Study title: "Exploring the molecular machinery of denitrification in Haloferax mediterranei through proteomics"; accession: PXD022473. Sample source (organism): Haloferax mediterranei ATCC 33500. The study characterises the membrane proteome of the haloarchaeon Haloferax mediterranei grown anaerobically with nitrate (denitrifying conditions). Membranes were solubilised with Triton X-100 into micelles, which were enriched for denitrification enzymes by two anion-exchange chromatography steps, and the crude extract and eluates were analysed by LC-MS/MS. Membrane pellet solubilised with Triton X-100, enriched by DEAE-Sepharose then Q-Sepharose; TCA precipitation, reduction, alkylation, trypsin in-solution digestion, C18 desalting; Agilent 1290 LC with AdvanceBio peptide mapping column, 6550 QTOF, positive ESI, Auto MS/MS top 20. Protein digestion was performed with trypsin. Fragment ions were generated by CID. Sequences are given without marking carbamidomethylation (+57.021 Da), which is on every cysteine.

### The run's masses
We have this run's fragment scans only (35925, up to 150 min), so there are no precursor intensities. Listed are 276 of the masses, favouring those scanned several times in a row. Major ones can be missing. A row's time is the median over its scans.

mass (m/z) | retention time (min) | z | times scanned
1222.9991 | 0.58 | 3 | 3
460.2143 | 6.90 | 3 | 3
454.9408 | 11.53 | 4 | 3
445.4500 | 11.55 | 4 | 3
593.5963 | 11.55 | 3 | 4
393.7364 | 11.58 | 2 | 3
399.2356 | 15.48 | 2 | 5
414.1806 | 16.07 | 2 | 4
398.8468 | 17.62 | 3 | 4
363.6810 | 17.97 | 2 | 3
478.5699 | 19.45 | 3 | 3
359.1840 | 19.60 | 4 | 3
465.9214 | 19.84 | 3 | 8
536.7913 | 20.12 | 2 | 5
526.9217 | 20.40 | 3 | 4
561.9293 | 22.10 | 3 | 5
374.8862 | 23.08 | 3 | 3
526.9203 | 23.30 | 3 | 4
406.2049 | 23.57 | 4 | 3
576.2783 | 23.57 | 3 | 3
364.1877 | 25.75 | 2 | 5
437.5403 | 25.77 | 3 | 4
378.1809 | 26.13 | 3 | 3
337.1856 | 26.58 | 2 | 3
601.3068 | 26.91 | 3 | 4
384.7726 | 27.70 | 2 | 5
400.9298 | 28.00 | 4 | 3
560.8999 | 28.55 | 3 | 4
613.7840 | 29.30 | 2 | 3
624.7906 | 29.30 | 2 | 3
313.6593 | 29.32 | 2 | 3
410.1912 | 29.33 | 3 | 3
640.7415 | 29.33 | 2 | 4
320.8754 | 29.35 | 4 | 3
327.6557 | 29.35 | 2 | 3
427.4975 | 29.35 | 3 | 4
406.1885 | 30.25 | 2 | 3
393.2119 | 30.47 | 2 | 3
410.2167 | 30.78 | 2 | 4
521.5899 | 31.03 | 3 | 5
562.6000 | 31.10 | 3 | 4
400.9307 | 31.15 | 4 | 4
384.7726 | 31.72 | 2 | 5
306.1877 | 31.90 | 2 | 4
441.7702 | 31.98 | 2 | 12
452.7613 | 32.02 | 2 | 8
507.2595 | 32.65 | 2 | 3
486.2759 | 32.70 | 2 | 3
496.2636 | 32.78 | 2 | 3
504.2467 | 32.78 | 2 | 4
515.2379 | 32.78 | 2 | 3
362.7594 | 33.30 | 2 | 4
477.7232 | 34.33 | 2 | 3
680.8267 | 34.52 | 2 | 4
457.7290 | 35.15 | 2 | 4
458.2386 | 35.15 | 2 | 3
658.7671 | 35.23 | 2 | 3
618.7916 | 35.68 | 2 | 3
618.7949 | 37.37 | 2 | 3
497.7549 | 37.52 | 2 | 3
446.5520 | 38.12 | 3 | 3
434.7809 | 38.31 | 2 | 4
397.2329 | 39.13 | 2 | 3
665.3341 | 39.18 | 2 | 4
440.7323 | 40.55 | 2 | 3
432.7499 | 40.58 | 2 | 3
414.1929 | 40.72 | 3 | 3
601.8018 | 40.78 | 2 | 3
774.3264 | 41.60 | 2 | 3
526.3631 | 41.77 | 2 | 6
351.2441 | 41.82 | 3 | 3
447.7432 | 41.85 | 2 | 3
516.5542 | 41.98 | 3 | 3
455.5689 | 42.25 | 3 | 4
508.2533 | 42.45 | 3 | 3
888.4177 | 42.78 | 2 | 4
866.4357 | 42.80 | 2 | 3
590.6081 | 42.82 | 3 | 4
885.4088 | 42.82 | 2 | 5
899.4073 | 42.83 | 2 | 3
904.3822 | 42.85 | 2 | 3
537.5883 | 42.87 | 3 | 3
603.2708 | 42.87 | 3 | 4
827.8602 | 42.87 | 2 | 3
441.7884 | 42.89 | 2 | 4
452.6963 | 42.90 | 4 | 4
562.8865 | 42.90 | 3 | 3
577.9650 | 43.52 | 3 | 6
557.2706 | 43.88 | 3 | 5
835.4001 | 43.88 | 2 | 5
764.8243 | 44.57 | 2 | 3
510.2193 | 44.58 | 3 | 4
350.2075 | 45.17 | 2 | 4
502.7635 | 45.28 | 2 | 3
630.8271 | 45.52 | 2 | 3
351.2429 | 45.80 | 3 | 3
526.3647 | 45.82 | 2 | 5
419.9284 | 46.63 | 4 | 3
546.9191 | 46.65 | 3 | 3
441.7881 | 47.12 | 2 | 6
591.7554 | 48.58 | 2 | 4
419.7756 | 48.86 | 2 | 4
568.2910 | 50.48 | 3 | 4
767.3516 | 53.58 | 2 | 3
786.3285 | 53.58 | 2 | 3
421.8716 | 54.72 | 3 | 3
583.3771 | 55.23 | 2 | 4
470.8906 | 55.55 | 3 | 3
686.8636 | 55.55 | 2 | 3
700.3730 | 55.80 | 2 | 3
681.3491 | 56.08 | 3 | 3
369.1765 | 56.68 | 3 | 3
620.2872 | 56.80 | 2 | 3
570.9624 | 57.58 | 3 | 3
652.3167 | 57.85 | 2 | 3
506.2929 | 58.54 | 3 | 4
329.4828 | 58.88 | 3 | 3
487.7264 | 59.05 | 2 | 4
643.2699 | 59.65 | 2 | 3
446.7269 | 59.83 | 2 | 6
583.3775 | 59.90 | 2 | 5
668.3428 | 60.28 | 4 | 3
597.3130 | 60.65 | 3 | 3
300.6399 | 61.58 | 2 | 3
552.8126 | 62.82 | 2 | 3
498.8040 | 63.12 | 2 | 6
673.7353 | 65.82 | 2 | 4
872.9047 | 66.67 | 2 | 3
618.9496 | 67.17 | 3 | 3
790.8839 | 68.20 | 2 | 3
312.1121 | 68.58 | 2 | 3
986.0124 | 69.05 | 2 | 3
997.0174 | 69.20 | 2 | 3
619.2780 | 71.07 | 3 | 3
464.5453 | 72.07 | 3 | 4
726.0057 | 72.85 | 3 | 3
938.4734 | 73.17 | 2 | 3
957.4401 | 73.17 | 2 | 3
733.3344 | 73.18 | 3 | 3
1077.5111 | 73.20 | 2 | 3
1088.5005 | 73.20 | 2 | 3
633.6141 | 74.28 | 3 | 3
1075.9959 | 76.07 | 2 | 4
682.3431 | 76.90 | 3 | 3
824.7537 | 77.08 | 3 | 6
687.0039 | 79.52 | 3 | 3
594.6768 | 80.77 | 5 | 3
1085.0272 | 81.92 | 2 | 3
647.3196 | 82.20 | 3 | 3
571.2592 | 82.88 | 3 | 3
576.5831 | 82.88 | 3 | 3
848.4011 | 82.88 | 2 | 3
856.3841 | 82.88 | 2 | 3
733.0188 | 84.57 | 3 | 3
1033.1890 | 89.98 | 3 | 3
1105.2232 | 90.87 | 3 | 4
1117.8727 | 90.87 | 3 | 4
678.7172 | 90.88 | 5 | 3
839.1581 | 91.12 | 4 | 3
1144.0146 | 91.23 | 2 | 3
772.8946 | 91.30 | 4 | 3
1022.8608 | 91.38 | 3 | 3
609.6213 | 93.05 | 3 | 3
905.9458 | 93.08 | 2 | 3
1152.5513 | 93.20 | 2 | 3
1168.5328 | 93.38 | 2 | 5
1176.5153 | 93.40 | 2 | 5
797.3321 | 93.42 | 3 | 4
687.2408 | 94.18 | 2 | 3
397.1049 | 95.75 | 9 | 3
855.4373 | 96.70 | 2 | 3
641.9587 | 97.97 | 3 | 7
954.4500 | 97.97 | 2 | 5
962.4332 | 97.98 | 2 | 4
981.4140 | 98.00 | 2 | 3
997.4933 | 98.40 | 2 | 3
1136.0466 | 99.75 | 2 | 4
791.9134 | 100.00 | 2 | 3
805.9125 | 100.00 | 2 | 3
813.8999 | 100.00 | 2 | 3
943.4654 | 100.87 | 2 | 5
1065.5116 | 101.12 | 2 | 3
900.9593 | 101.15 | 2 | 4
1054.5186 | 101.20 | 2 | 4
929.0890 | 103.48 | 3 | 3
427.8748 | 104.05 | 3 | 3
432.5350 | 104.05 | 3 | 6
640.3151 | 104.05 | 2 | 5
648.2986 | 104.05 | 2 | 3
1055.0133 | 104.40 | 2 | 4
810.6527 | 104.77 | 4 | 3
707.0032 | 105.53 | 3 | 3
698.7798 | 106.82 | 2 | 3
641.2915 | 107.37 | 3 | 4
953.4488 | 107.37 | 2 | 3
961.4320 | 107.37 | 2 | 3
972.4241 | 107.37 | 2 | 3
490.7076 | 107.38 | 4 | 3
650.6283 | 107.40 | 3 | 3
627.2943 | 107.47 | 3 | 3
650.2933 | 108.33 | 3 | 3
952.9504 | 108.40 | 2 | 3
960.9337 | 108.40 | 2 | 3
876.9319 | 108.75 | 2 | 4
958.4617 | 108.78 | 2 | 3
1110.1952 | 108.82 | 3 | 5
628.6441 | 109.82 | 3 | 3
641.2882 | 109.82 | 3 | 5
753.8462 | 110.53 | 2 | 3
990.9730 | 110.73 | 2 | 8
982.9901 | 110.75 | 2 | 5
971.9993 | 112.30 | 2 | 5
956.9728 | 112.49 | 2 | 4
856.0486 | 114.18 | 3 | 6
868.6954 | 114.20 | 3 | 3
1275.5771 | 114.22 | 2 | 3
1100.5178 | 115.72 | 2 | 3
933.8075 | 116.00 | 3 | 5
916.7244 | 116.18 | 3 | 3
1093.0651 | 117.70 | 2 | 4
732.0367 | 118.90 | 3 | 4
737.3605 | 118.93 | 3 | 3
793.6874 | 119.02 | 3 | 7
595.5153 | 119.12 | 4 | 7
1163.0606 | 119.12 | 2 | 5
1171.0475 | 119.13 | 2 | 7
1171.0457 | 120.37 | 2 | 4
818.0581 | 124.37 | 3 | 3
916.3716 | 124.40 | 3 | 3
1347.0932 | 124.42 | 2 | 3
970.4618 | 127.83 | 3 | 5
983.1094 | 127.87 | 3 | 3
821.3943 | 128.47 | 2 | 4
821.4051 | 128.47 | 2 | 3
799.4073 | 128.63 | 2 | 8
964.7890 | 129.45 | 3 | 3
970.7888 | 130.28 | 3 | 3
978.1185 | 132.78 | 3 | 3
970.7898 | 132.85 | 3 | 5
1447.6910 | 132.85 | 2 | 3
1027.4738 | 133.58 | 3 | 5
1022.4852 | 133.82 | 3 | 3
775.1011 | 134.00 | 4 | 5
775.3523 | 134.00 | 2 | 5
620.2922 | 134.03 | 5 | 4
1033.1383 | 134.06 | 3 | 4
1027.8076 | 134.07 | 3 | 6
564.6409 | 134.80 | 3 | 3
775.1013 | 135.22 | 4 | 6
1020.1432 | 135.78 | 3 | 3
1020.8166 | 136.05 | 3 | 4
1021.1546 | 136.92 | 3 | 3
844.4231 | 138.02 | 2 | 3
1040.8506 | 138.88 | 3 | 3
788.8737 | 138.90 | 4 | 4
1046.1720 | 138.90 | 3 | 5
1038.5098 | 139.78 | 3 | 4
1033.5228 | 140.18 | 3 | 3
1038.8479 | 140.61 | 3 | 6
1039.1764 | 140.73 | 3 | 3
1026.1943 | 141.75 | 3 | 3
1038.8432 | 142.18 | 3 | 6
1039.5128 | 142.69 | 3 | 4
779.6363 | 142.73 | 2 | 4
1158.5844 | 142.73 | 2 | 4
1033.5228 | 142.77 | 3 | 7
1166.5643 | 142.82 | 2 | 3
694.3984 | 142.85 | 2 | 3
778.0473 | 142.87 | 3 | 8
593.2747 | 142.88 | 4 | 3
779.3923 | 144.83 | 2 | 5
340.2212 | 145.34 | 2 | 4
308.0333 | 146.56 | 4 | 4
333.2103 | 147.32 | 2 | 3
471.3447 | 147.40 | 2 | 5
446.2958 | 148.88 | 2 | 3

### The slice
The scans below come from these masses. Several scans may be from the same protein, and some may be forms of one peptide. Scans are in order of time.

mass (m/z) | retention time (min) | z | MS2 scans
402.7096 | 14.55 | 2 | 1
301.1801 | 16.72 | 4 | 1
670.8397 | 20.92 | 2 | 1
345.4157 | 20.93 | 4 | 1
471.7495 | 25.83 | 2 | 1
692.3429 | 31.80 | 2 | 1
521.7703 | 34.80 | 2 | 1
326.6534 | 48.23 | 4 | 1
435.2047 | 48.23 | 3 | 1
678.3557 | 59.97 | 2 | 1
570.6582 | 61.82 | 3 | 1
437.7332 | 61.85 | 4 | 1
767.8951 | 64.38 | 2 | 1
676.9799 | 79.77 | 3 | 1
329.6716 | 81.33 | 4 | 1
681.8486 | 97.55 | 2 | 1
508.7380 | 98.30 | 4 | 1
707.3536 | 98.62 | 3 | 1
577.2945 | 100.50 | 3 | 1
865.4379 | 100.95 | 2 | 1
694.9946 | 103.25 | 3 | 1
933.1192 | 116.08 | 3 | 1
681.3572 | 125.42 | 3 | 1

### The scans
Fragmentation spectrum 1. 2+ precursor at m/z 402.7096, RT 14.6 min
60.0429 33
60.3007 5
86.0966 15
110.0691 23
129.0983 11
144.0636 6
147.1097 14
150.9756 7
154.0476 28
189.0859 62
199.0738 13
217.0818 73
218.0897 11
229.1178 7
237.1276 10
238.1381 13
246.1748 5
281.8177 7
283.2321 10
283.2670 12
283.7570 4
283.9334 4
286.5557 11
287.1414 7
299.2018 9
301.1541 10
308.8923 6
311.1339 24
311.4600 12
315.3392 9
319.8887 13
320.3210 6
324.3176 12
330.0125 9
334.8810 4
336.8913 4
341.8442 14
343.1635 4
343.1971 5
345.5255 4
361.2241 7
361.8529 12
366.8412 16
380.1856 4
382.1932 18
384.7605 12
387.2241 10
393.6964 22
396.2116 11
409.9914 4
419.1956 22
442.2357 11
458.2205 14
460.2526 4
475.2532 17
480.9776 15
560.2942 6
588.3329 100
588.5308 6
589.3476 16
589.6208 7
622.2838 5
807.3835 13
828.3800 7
Marked peaks: nothing assigned
Peptide call: none found

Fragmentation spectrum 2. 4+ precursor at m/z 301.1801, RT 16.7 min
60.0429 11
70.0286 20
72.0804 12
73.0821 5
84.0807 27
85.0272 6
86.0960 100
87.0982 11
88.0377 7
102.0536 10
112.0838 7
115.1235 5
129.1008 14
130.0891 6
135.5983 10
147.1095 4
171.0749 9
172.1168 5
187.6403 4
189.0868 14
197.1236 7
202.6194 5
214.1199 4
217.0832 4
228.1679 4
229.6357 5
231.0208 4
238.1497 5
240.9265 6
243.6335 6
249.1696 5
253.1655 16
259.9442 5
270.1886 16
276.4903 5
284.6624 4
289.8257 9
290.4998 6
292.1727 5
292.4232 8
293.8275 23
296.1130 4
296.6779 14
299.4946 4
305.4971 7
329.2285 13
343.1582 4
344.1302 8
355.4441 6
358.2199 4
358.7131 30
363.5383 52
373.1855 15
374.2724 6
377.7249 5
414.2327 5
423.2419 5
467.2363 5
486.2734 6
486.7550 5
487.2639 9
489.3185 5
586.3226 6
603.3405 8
Marked peaks: imm(S) (60.04), imm(V) (72.08), imm(K-NH3) (84.08), imm(L/I) (86.10), imm(L/I)+i (87.10), imm(D) (88.04), imm(E) (102.05), y(1)-H2O (129.10), b(2)^2 (135.60), y(1) (147.11), y(3)^2 (187.64), internal VK (228.17), b(4)^2 (243.63), b(2)-NH3 (253.17), b(2) (270.19), precursor-H2O^4 (296.68), a(3) (329.23), internal IDN (343.16), y(6)^2 (358.71), y(9)^3 (363.54), y(3) (374.27), y(7)-H2O^2 (414.23), y(7)^2 (423.24), b(4) (486.27), y(5)-NH3 (586.32), y(5) (603.34)
Peptide call: LRSEIDNVKK
Conf.: very likely, 95%
Lower-ranked matches: n/a
Protein: Keratin, type II cytoskeletal 1 (KRT1, P04264, Homo sapiens) (or a close relative), a common contaminant

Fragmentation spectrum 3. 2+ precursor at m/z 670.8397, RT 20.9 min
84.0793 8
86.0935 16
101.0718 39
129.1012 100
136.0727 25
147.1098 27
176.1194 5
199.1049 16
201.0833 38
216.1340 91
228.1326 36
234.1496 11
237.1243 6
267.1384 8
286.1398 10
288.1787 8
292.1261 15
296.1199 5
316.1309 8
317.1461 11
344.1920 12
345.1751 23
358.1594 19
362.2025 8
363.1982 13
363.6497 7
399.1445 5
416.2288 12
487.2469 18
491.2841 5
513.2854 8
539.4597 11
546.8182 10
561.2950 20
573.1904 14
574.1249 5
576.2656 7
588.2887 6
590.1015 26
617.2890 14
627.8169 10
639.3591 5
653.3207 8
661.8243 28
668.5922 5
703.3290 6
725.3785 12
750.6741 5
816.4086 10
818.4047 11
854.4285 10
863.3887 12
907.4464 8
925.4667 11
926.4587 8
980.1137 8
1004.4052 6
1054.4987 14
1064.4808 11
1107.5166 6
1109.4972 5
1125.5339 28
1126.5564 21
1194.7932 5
Marked peaks: imm(K-NH3) (84.08), imm(L/I) (86.09), imm(Q) (101.07), y(1)-H2O (129.10), imm(Y) (136.07), b(2)-NH3 (199.10), b(2) (216.13), y(3)-H2O (344.19), y(3)-NH3 (345.18), y(3) (362.20), y(6)^2 (363.20), b(5) (487.25), precursor-H2O^2 (661.82), b(7) (703.33), y(6) (725.38), b(8) (816.41), y(7) (854.43), y(8)-H2O (907.45), y(8) (925.47), y(9) (1054.50), b(10) (1107.52), y(10) (1125.53)
Peptide call: SKAEAESLYQSK
Conf.: near certain, 99%
Lower-ranked matches: n/a
Protein: Keratin, type II cytoskeletal 1 (KRT1, P04264, Homo sapiens) (or a close relative), a common contaminant

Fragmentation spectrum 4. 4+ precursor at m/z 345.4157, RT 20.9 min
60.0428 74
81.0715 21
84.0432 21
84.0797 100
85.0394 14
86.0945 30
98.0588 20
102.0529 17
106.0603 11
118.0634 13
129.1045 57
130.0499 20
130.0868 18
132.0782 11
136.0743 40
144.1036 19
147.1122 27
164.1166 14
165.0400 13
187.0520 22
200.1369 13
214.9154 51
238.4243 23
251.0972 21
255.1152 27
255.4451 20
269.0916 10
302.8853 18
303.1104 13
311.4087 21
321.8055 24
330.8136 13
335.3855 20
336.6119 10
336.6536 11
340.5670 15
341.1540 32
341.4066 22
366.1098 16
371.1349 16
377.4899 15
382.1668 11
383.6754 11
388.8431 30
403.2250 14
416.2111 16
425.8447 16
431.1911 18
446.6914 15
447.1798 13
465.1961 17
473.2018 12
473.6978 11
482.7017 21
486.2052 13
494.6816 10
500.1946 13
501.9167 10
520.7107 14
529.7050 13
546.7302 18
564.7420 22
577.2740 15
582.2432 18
Marked peaks: nothing assigned
Peptide call: unidentified

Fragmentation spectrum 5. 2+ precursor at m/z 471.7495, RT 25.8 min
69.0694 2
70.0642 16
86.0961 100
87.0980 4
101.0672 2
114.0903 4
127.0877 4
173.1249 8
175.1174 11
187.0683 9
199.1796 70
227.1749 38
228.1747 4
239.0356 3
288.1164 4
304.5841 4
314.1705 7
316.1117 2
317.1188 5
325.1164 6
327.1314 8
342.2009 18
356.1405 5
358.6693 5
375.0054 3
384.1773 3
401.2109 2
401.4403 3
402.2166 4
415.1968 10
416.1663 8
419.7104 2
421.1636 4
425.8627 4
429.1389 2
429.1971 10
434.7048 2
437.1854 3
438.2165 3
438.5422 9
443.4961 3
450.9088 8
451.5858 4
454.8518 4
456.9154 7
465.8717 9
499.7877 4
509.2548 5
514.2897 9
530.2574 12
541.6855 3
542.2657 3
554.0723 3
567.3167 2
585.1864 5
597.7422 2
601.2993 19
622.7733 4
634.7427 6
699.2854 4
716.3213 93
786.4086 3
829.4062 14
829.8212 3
Marked peaks: imm(P) (70.06), imm(L/I) (86.10), imm(L/I)+i (87.10), y(1) (175.12), a(2) (199.18), b(2) (227.17), internal DAE (316.11), b(3) (342.20), y(6)^2 (358.67), y(3) (401.21), internal IDAE (429.20), y(4) (530.26), y(5) (601.30), y(6)-NH3 (699.29), y(6) (716.32), y(7) (829.41)
Peptide call: LIDAEPER
Conf.: near certain, 99%
Lower-ranked matches: n/a
Protein: Probable thymidylate kinase (tmk, I3R6U2)

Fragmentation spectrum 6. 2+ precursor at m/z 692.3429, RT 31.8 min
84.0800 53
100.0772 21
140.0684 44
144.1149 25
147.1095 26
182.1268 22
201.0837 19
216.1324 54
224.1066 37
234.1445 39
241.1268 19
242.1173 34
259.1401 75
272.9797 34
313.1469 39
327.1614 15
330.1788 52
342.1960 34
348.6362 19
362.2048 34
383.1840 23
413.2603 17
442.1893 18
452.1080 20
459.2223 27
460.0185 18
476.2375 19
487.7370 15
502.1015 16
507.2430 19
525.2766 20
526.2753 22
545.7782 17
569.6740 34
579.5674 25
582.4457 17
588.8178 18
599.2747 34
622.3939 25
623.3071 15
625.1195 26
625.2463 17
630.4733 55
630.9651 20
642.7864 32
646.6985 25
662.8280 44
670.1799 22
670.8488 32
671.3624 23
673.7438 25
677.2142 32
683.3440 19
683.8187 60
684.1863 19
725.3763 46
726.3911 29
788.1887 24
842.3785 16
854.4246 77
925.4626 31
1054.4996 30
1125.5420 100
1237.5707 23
Relative to scan 3, the neutral mass is about 43.01 Da heavier. The peaks in common include scan 3's y(3), y(6), y(7), y(8), y(9) and y(10). Moved by the same mass: that scan's b(2) to 259.14.
Marked peaks: imm(K-NH3) (84.08), y(2)-H2O (216.13), y(2) (234.14), b(2)-H2O (241.13), b(2)-NH3 (242.12), b(2) (259.14), b(3)-NH3 (313.15), b(3) (330.18), y(3) (362.20), b(4)-NH3 (442.19), b(4) (459.22), y(4) (525.28), precursor-H2O^2 (683.34), precursor-NH3^2 (683.82), y(6) (725.38), b(8)-NH3 (842.38), y(7) (854.42), y(8) (925.46), y(9) (1054.50), y(10) (1125.54), b(11) (1237.57)
Peptide call: SK(carb)AEAESLYQSK
Conf.: likely, 65%
Lower-ranked matches: (carb)-SKAEAESLYQSK (long shot, 20%)
Protein: Keratin, type II cytoskeletal 1 (KRT1, P04264, Homo sapiens) (or a close relative), a common contaminant

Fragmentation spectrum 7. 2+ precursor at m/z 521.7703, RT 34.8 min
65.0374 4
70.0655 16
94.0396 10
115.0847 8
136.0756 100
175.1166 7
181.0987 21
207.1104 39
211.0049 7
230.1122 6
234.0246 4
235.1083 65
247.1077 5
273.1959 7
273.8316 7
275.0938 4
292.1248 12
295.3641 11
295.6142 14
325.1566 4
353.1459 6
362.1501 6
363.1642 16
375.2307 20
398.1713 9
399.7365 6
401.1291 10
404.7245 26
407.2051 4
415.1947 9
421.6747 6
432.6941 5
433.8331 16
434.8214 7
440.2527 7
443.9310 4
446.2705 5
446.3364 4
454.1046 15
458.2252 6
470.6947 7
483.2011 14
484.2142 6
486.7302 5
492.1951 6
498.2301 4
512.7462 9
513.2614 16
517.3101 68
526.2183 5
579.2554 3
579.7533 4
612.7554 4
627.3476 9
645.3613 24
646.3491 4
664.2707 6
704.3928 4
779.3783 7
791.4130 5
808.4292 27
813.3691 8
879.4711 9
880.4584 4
Marked peaks: imm(Y) (136.08), y(1) (175.12), a(2) (207.11), internal AAS (230.11), b(2) (235.11), internal AYQ (363.16), y(3) (375.23), b(3) (398.17), y(7)^2 (404.72), y(4) (446.27), precursor-NH3^2 (513.26), y(5) (517.31), b(5)-H2O (579.26), y(6)-H2O (627.35), y(6) (645.36), y(7)-NH3 (791.41), y(7) (808.43), y(8) (879.47)
Peptide call: YAYQAASLR
Conf.: near certain, 99%
Lower-ranked matches: n/a
Protein: Probable thymidylate kinase (tmk, I3R6U2)

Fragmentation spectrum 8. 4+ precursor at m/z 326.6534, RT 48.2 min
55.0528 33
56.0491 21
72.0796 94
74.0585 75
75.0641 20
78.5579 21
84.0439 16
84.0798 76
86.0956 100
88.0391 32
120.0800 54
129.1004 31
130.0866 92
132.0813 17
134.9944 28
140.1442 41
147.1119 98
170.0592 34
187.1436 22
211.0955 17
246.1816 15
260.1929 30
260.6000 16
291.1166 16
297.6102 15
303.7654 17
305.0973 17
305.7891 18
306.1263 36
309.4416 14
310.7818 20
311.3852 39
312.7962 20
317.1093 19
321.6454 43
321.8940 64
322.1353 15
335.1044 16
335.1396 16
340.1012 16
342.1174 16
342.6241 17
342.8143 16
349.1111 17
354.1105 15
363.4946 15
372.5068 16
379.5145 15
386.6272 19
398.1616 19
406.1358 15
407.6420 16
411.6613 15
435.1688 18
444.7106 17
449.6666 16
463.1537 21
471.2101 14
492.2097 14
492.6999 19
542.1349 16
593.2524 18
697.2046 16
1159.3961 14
Marked peaks: nothing assigned
Peptide call: no confident match

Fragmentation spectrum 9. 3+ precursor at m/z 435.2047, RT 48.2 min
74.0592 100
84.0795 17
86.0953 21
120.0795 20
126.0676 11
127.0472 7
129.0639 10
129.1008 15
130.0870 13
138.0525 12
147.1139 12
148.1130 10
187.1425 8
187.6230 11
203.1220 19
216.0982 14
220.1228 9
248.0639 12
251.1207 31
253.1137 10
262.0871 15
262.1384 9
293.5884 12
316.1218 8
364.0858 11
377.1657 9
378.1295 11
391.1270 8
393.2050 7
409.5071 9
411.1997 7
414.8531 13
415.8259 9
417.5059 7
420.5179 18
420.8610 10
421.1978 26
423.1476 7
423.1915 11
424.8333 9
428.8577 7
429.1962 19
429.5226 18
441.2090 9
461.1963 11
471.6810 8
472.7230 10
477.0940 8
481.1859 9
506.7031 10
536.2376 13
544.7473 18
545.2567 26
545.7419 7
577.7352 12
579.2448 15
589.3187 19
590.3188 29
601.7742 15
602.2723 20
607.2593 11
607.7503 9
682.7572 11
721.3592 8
Marked peaks: nothing assigned
Peptide call: no confident match

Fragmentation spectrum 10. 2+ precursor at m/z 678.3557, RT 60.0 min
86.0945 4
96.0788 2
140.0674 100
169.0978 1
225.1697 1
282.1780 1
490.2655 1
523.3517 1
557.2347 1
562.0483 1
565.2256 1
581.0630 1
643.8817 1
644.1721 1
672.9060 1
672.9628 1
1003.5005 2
Marked peaks: imm(L/I) (86.09), b(2) (169.10), b(3) (282.18), y(4) (490.27), y(9) (1003.50)
Peptide call: PALAEGDLVISDR
Conf.: toss-up, 55%
Lower-ranked matches: something else (toss-up, 45%)
Protein: Probable thymidylate kinase (tmk, I3R6U2), if the peptide is right

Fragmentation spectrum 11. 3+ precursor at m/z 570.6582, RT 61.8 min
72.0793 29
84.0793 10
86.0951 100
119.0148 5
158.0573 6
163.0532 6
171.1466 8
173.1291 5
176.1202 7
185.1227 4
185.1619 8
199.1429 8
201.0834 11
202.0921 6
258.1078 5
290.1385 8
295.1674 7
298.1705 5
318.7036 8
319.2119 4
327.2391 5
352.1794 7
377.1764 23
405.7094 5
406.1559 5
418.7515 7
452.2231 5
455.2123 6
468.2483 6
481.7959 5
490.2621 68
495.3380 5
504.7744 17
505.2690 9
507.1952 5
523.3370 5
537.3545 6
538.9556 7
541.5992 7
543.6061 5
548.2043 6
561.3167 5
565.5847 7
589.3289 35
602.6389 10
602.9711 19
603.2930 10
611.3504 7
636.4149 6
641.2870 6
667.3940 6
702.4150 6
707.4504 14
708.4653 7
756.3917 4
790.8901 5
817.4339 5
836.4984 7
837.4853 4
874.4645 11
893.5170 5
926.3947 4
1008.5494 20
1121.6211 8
Marked peaks: imm(V) (72.08), imm(L/I) (86.10), a(2) (171.15), b(2) (199.14), internal AEG (258.11), y(5)^2 (295.17), y(3) (377.18), b(8)^2 (418.75), y(4) (490.26), a(5) (495.34), b(10)^2 (504.77), b(5) (523.34), b(11)^2 (561.32), y(5) (589.33), b(6) (636.41), b(13)^2 (667.39), y(6) (702.42), b(7) (707.45), y(7) (817.43), b(8) (836.50), y(8) (874.46), b(9) (893.52), b(10) (1008.55), b(11) (1121.62)
Peptide call: VVRPALAEGDLVISDR
Conf.: near certain, 99%
Lower-ranked matches: n/a
Protein: Probable thymidylate kinase (tmk, I3R6U2)

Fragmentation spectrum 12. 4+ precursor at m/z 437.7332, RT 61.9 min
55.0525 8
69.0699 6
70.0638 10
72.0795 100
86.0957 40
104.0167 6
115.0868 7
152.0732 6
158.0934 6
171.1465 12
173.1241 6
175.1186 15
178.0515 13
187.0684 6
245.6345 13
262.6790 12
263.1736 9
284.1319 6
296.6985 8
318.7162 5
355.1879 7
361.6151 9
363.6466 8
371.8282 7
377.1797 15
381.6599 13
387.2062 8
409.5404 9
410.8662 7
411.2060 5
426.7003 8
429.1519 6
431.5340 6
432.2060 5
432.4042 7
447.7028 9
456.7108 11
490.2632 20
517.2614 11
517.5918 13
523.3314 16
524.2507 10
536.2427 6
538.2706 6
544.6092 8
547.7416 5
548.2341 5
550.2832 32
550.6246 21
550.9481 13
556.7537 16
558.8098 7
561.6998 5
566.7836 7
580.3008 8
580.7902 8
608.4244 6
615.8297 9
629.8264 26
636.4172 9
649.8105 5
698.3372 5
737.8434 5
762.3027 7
Compared with scan 11, the neutral mass is about 37.95 Da heavier. The peaks in common include that scan's b(5), b(6), y(3) and y(4). Shifted by that mass, divided by the ion's charge: scan 11's b(11)^2 to 580.30.
Marked peaks: imm(P) (70.06), imm(V) (72.08), imm(L/I) (86.10), y(1)-NH3 (158.09), a(2) (171.15), y(1) (175.12), y(4)^2 (245.63), b(6)^2 (318.72), y(3) (377.18), y(8)-H2O^2 (447.70), y(8)^2 (456.71), y(4) (490.26), y(14)^3 (517.26), y(14)^3+i (517.59), b(5) (523.33), y(10)-H2O^2 (547.74), y(10)-NH3^2 (548.23), y(15)^3 (550.28), y(10)^2 (556.75), b(11)^2 (580.30), a(6) (608.42), b(12)^2 (629.83), b(6) (636.42)
Peptide call: VVRPALAEGDLVISDR with a calcium ion in place of two protons (+37.947 Da); the site is not settled
Conf.: very likely, 90%
Lower-ranked matches: n/a
Protein: Probable thymidylate kinase (tmk, I3R6U2)

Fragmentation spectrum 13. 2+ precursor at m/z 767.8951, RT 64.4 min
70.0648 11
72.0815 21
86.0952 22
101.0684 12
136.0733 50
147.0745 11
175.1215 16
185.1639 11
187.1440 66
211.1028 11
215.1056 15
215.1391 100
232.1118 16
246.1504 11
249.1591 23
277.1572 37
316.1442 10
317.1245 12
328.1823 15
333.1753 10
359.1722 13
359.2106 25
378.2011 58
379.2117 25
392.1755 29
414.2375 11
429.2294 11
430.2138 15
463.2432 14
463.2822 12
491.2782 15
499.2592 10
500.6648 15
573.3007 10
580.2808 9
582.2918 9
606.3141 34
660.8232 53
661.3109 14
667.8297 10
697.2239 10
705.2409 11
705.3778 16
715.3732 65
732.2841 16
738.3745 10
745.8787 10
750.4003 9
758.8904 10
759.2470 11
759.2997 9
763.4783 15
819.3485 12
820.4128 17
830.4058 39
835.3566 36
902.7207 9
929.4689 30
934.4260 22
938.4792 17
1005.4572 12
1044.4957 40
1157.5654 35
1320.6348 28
Marked peaks: imm(P) (70.06), imm(V) (72.08), imm(L/I) (86.10), imm(Y) (136.07), y(1) (175.12), a(2) (187.14), b(2) (215.14), internal IY-CO (249.16), internal IY (277.16), b(3) (378.20), b(4) (491.28), b(5) (606.31), y(12)^2 (660.82), b(6) (705.38), y(7) (715.37), precursor-H2O^2 (758.89), b(7) (820.41), y(8) (830.41), y(9) (929.47), y(10) (1044.50), y(11) (1157.57), y(12) (1320.63)
Peptide call: TIYLDVDPETAAAR
Conf.: near certain, 99%
Lower-ranked matches: n/a
Protein: Probable thymidylate kinase (tmk, I3R6U2)
Looks chimeric with: LVCGVAVGPFDDER (2+, m/z 767.38): b(4) (430.21), y(7) (835.36), y(8) (934.43), y(9) (1005.46)

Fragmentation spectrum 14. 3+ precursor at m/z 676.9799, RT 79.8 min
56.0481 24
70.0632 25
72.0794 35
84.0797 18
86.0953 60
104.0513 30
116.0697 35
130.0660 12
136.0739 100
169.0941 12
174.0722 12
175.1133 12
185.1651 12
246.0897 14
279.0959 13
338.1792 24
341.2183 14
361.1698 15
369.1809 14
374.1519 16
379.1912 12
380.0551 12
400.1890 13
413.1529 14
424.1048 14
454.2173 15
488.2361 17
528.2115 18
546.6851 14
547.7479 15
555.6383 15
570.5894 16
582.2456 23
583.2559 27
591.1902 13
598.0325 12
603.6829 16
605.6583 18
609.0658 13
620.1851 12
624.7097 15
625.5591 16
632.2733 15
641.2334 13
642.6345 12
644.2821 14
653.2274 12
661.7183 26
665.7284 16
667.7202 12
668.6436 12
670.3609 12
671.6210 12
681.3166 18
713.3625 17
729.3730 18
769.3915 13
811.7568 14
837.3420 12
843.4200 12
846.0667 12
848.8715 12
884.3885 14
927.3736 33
Marked peaks: imm(V) (72.08), imm(L/I) (86.10), imm(M) (104.05), imm(Y) (136.07), y(2) (338.18), y(4) (582.25), y(5) (681.32), b(6) (729.37), b(14)-H2O^2 (837.34), b(7) (843.42), y(13)-NH3^2 (848.87), y(7) (927.37)
Peptide call: LDSELK(carb)NMQDMVEDYR
Conf.: long shot, 30%
Lower-ranked matches: (carb)-LDSELKNMQDMVEDYR (long shot, 10%); something else (toss-up, 60%)
Protein: Keratin, type II cytoskeletal 1 (KRT1, P04264, Homo sapiens) (or a close relative), a common contaminant, if the peptide is right

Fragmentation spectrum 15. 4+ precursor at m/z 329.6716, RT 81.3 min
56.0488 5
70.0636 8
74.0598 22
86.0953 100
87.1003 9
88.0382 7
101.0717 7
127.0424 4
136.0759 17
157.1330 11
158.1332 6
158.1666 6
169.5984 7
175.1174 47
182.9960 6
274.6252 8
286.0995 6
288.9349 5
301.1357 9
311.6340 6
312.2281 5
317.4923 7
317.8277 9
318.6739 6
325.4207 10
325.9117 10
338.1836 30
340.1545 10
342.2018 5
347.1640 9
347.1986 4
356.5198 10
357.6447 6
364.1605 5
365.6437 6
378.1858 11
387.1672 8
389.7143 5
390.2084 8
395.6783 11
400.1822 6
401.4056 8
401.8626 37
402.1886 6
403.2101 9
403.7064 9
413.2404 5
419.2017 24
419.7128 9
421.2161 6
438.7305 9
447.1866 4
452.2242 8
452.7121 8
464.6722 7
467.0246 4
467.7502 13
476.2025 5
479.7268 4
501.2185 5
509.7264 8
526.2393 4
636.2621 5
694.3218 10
Marked peaks: imm(T) (74.06), imm(L/I) (86.10), imm(L/I)+i (87.10), imm(D) (88.04), imm(Y) (136.08), a(2) (157.13), y(1) (175.12), y(2) (338.18), internal LDL (342.20), y(6)-NH3^2 (387.17), y(6)^2 (395.68), b(4) (413.24), y(3)-H2O (421.22), y(7)^2 (452.22), y(8)-NH3^2 (501.22), y(8)^2 (509.73)
Peptide call: LALDLEIATYR and a calcium ion in place of two protons (+37.947 Da), position not fixed by the fragments
Conf.: likely, 65%
Lower-ranked matches: LALDIEIATYR with a calcium ion in place of two protons (+37.947 Da); the site is not settled (long shot, 25%)
Protein: Keratin, type II cytoskeletal 1 (KRT1, P04264, Homo sapiens) (or a close relative), a common contaminant

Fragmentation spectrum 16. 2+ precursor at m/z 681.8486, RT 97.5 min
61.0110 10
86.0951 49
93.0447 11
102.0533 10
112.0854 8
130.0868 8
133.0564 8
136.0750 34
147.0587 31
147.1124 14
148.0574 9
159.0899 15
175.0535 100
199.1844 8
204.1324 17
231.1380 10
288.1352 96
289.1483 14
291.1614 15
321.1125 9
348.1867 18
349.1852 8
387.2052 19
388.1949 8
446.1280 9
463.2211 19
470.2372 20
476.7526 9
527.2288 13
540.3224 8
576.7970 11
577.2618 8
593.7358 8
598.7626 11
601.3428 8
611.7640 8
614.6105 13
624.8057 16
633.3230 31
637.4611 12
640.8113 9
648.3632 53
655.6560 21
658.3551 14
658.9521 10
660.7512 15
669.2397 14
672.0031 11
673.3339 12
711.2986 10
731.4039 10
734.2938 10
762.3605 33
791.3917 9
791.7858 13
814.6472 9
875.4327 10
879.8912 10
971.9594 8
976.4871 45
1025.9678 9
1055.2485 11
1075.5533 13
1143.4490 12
Marked peaks: imm(L/I) (86.10), imm(E) (102.05), y(1)-NH3 (130.09), a(1) (147.06), y(1) (147.11), b(1) (175.05), y(2) (204.13), b(2) (288.14), y(3) (291.16), y(4) (348.19), b(3) (387.21), y(5) (463.22), b(4)-H2O (470.24), b(5) (601.34), y(7) (633.32), precursor-NH3^2 (673.33), y(8) (762.36), y(9) (875.43), y(10) (976.49), y(11) (1075.55)
Peptide call: (carb)-MLVTLEGLDGSGK
Conf.: very likely, 90%
Lower-ranked matches: n/a
Protein: Probable thymidylate kinase (tmk, I3R6U2)

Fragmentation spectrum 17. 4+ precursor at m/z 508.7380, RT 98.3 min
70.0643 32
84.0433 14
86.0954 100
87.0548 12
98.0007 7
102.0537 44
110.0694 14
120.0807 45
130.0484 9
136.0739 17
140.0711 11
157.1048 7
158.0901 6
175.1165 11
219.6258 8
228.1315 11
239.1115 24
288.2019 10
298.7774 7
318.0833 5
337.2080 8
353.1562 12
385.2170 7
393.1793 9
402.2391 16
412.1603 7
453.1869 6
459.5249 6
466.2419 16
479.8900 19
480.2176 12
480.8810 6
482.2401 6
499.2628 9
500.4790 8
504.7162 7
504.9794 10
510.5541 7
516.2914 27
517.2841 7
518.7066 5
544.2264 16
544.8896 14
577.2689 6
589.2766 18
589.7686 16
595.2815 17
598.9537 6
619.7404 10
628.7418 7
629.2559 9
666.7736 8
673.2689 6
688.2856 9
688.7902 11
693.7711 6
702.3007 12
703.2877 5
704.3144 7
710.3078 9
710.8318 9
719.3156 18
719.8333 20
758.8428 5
Marked peaks: imm(P) (70.06), imm(E-H2O) (84.04), imm(L/I) (86.10), imm(N) (87.05), imm(E) (102.05), imm(H) (110.07), imm(F) (120.08), imm(Y) (136.07), y(1)-NH3 (158.09), y(1) (175.12), internal NL (228.13), b(2) (239.11), y(2) (288.20), b(3) (353.16), y(3)-NH3 (385.22), y(3) (402.24), b(4) (466.24), y(4)-NH3 (499.26), y(4) (516.29), b(5)-H2O (577.27), y(9)^2 (589.28), b(5) (595.28), b(10)-H2O^2 (619.74), b(10)^2 (628.74), b(11)-NH3^2 (693.77), b(11)^2 (702.30), y(11)-NH3^2 (710.83), b(12)^2 (758.84)
Peptide call: THNLEPYFESFINNLR and a potassium ion in place of a proton (+37.956 Da), position not fixed by the fragments
Conf.: very likely, 90%
Lower-ranked matches: n/a
Protein: Keratin, type II cytoskeletal 1 (KRT1, P04264, Homo sapiens) (or a close relative), a common contaminant

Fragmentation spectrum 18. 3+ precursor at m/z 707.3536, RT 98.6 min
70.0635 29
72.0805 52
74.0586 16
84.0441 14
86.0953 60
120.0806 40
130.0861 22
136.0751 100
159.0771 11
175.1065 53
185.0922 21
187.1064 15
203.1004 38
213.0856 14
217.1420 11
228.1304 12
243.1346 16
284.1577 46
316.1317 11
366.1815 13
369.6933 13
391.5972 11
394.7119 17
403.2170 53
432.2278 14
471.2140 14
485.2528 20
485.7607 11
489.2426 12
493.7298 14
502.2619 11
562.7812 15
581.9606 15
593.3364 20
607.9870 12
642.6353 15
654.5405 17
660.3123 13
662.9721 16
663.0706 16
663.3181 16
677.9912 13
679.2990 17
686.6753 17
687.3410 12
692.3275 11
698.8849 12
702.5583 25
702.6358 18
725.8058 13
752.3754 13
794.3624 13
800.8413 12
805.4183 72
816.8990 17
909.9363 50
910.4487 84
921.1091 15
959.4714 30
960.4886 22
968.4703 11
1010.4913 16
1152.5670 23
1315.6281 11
Marked peaks: imm(P) (70.06), imm(V) (72.08), a(1) (74.06), imm(E-H2O) (84.04), imm(L/I) (86.10), imm(F) (120.08), imm(Y) (136.08), a(2) (175.11), b(2)-H2O (185.09), b(2) (203.10), internal PD (213.09), b(3)-H2O (284.16), y(7)^2 (403.22), y(5) (593.34), y(11)^2 (660.31), y(13)^2 (752.38), y(7) (805.42), y(14)^2 (816.90), y(15)^2 (909.94), y(16)^2 (959.47), y(8) (968.47), b(10) (1152.57), b(11) (1315.63)
Peptide call: TTVWEALHDVYPDAVFTR
Conf.: very likely, 90%
Lower-ranked matches: n/a
Protein: Probable thymidylate kinase (tmk, I3R6U2)

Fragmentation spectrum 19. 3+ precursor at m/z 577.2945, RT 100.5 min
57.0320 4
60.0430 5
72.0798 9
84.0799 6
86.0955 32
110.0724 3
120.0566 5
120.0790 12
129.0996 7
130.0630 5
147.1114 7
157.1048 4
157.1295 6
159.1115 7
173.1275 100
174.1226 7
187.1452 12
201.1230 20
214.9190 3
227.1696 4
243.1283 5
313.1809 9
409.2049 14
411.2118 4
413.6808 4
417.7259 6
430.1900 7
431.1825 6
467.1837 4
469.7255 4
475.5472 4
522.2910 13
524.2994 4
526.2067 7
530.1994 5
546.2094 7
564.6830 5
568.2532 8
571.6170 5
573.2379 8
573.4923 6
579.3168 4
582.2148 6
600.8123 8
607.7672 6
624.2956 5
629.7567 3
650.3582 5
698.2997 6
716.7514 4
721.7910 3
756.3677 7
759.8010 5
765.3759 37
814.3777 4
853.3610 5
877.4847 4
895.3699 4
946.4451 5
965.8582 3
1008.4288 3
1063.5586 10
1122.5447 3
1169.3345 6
Marked peaks: imm(S) (60.04), imm(V) (72.08), imm(K-NH3) (84.08), imm(L/I) (86.10), imm(H) (110.07), imm(F) (120.08), y(1) (147.11), a(2) (173.13), b(2) (201.12), y(3) (409.20), b(4) (431.18), internal DDVH (467.18), y(4) (522.29), precursor-NH3^3 (571.62), y(10)^2 (600.81), y(11)^2 (650.36), y(13)-H2O^2 (756.37), y(13)^2 (765.38), b(8) (853.36), y(9) (1063.56)
Peptide call: SIDDVHDALEIIFDK
Conf.: near certain, 99%
Lower-ranked matches: n/a
Protein: TATA-box-binding protein (tbp2, I3R5L2)

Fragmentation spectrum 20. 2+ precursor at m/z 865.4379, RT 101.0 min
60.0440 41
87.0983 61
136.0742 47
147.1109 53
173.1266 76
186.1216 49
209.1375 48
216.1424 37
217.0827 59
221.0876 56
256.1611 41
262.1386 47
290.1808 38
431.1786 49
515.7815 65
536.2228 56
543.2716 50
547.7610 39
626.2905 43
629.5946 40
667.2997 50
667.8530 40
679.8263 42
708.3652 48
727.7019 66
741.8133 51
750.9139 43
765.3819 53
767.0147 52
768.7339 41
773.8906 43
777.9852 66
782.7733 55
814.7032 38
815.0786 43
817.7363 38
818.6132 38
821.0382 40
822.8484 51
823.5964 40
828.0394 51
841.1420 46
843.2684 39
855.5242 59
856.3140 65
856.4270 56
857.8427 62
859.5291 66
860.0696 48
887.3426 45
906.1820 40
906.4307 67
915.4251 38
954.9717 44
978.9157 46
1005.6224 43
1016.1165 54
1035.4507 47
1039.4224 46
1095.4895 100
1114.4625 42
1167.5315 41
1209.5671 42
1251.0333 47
The same neutral mass as scan 19, at another charge and at about the same time. Recurring here: that scan's b(4), y(1) and y(13)^2.
Marked peaks: a(1) (60.04), y(1) (147.11), a(2) (173.13), y(2) (262.14), b(4) (431.18), b(6) (667.30), y(13)^2 (765.38), precursor-H2O^2 (856.43), b(10) (1095.49)
Peptide call: SIDDVHDALEIIFDK
Conf.: very likely, 90%
Lower-ranked matches: n/a
Protein: TATA-box-binding protein (tbp2, I3R5L2)

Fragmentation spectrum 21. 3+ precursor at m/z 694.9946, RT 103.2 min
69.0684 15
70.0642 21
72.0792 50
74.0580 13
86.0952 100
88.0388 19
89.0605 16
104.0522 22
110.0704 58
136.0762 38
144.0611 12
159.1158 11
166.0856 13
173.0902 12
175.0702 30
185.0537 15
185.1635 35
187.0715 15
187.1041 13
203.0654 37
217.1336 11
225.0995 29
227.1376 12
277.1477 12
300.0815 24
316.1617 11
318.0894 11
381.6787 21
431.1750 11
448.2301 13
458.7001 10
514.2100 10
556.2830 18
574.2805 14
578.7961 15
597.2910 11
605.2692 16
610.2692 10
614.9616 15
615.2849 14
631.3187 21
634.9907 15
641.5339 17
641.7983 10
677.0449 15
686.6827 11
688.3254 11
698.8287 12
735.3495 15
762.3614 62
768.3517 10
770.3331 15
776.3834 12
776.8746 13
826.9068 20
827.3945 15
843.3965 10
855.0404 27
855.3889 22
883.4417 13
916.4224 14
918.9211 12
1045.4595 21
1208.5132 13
Marked peaks: imm(P) (70.06), imm(L/I) (86.10), a(1) (88.04), imm(M) (104.05), imm(H) (110.07), imm(Y) (136.08), y(1) (166.09), a(2) (175.07), b(2)-H2O (185.05), b(2) (203.07), internal HS (225.10), b(3)-H2O (300.08), y(6)^2 (316.16), b(3) (318.09), y(7)^2 (381.68), b(4) (431.18), b(5)-H2O (514.21), y(5)-H2O (556.28), y(6) (631.32), b(6) (688.33), y(7) (762.36), b(7)-NH3 (768.35), y(13)^2 (776.38), y(14)^2 (826.91), y(15)^2 (883.44), b(8) (916.42), b(9) (1045.46), b(10) (1208.51)
Peptide call: DSDLTRPMEYIMGIHSAF
Conf.: near certain, 99%
Lower-ranked matches: n/a
Protein: Probable thymidylate kinase (tmk, I3R6U2)

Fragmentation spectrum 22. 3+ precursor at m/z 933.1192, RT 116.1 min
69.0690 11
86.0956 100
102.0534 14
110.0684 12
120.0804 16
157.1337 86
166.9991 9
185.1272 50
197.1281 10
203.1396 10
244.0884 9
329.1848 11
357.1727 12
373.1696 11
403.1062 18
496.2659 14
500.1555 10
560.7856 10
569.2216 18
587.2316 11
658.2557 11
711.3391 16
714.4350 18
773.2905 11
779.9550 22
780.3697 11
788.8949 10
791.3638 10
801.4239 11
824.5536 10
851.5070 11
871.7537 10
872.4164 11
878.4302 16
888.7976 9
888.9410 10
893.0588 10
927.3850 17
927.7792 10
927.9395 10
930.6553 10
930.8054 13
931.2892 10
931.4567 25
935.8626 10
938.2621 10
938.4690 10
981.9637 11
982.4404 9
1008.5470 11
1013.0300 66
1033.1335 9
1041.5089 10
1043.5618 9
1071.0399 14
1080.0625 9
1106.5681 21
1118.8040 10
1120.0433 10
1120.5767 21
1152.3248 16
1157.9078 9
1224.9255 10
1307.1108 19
Marked peaks: imm(L/I) (86.10), imm(H) (110.07), imm(F) (120.08), a(2) (157.13), b(2) (185.13), b(4) (357.17), internal GDDD (403.11), b(6)-H2O (569.22), b(6) (587.23), b(7) (658.26), b(8) (773.29), y(18)^2 (1013.03), b(20)-H2O^2 (1041.51), y(24)^2 (1307.11)
Peptide call: AIGDDDADPLATLFLFTADHADHLSR
Conf.: toss-up, 60%
Lower-ranked matches: something else (toss-up, 40%)
Protein: Probable thymidylate kinase (tmk, I3R6U2), if the peptide is right

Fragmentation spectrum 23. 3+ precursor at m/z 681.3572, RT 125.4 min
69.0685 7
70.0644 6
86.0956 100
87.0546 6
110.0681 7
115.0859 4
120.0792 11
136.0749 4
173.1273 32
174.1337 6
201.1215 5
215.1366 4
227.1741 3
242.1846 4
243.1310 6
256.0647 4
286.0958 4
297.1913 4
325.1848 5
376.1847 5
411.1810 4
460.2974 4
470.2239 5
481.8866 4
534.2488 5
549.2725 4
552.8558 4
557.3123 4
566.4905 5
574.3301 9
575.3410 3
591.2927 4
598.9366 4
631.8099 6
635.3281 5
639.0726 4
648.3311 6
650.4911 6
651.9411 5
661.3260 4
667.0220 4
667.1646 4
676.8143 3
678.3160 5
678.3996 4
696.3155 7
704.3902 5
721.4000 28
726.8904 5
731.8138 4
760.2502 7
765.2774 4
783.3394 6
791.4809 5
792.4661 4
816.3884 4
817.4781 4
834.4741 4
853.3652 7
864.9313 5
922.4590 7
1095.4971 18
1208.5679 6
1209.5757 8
Marked peaks: imm(L/I) (86.10), imm(H) (110.07), imm(F) (120.08), a(2) (173.13), b(2) (201.12), internal LE-CO (215.14), internal II (227.17), internal LE (243.13), internal IFD (376.18), y(4)-NH3 (557.31), y(4) (574.33), b(12)^2 (661.33), y(5) (721.40), y(6) (834.47), b(8) (853.37), b(10) (1095.50), b(11) (1208.57), b(11)+i (1209.58)
Peptide call: SIDDVHDALEIIFDK(carb)LR
Conf.: toss-up, 40%
Lower-ranked matches: something else (toss-up, 60%)
Protein: TATA-box-binding protein (tbp2, I3R5L2), if the peptide is right

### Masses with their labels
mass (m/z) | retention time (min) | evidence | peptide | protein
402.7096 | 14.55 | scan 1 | unknown | -
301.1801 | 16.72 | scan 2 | LRSEIDNVKK | KRT1 of Homo sapiens (or a close relative), a contaminant
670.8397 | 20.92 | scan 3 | SKAEAESLYQSK | KRT1 of Homo sapiens (or a close relative), a contaminant
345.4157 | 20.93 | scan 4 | unknown | -
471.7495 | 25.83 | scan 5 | LIDAEPER | tmk
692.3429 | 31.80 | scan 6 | SK(carb)AEAESLYQSK (site uncertain) | KRT1 of Homo sapiens (or a close relative), a contaminant
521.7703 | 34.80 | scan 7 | YAYQAASLR | tmk
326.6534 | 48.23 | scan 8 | unknown | -
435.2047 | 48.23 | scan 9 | unknown | -
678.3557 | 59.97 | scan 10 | PALAEGDLVISDR (uncertain) | tmk, if the peptide is right
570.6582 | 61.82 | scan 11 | VVRPALAEGDLVISDR | tmk
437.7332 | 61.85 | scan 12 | VVRPALAEGDLVISDR and a calcium ion in place of two protons (+37.947 Da), position not fixed by the fragments | tmk
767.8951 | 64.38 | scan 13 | TIYLDVDPETAAAR | tmk
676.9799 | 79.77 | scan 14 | LDSELK(carb)NMQDMVEDYR (only a guess) | KRT1 of Homo sapiens (or a close relative), a contaminant, if the peptide is right
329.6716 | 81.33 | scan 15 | LALDLEIATYR with a calcium ion in place of two protons (+37.947 Da) (unlocalised) (I or L uncertain) | KRT1 of Homo sapiens (or a close relative), a contaminant
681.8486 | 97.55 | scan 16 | (carb)-MLVTLEGLDGSGK | tmk
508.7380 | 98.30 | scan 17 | THNLEPYFESFINNLR with a potassium ion in place of a proton (+37.956 Da); the site is not settled | KRT1 of Homo sapiens (or a close relative), a contaminant
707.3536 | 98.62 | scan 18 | TTVWEALHDVYPDAVFTR | tmk
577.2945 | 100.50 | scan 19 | SIDDVHDALEIIFDK | tbp2
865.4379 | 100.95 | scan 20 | SIDDVHDALEIIFDK | tbp2
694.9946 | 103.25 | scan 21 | DSDLTRPMEYIMGIHSAF | tmk
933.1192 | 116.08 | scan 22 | AIGDDDADPLATLFLFTADHADHLSR (uncertain) | tmk, if the peptide is right
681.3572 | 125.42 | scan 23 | SIDDVHDALEIIFDK(carb)LR (only a guess) | tbp2, if the peptide is right

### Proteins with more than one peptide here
- Scans 2, 3, 6, 15 and 17: 4 peptides of Keratin, type II cytoskeletal 1 (KRT1, P04264, Homo sapiens), a common contaminant. These scans cover residues 224-239, 365-376, 408-417 and 473-483 of its 644 residues. Scan 14 may belong here too.
- Scans 5, 7, 11, 12, 13, 16, 18 and 21: 7 peptides of Probable thymidylate kinase (tmk, I3R6U2). These scans cover residues 1-31, 72-87, 93-119, 126-139 and 162-169 of its 197 residues. Scans 10 and 22 may belong here too.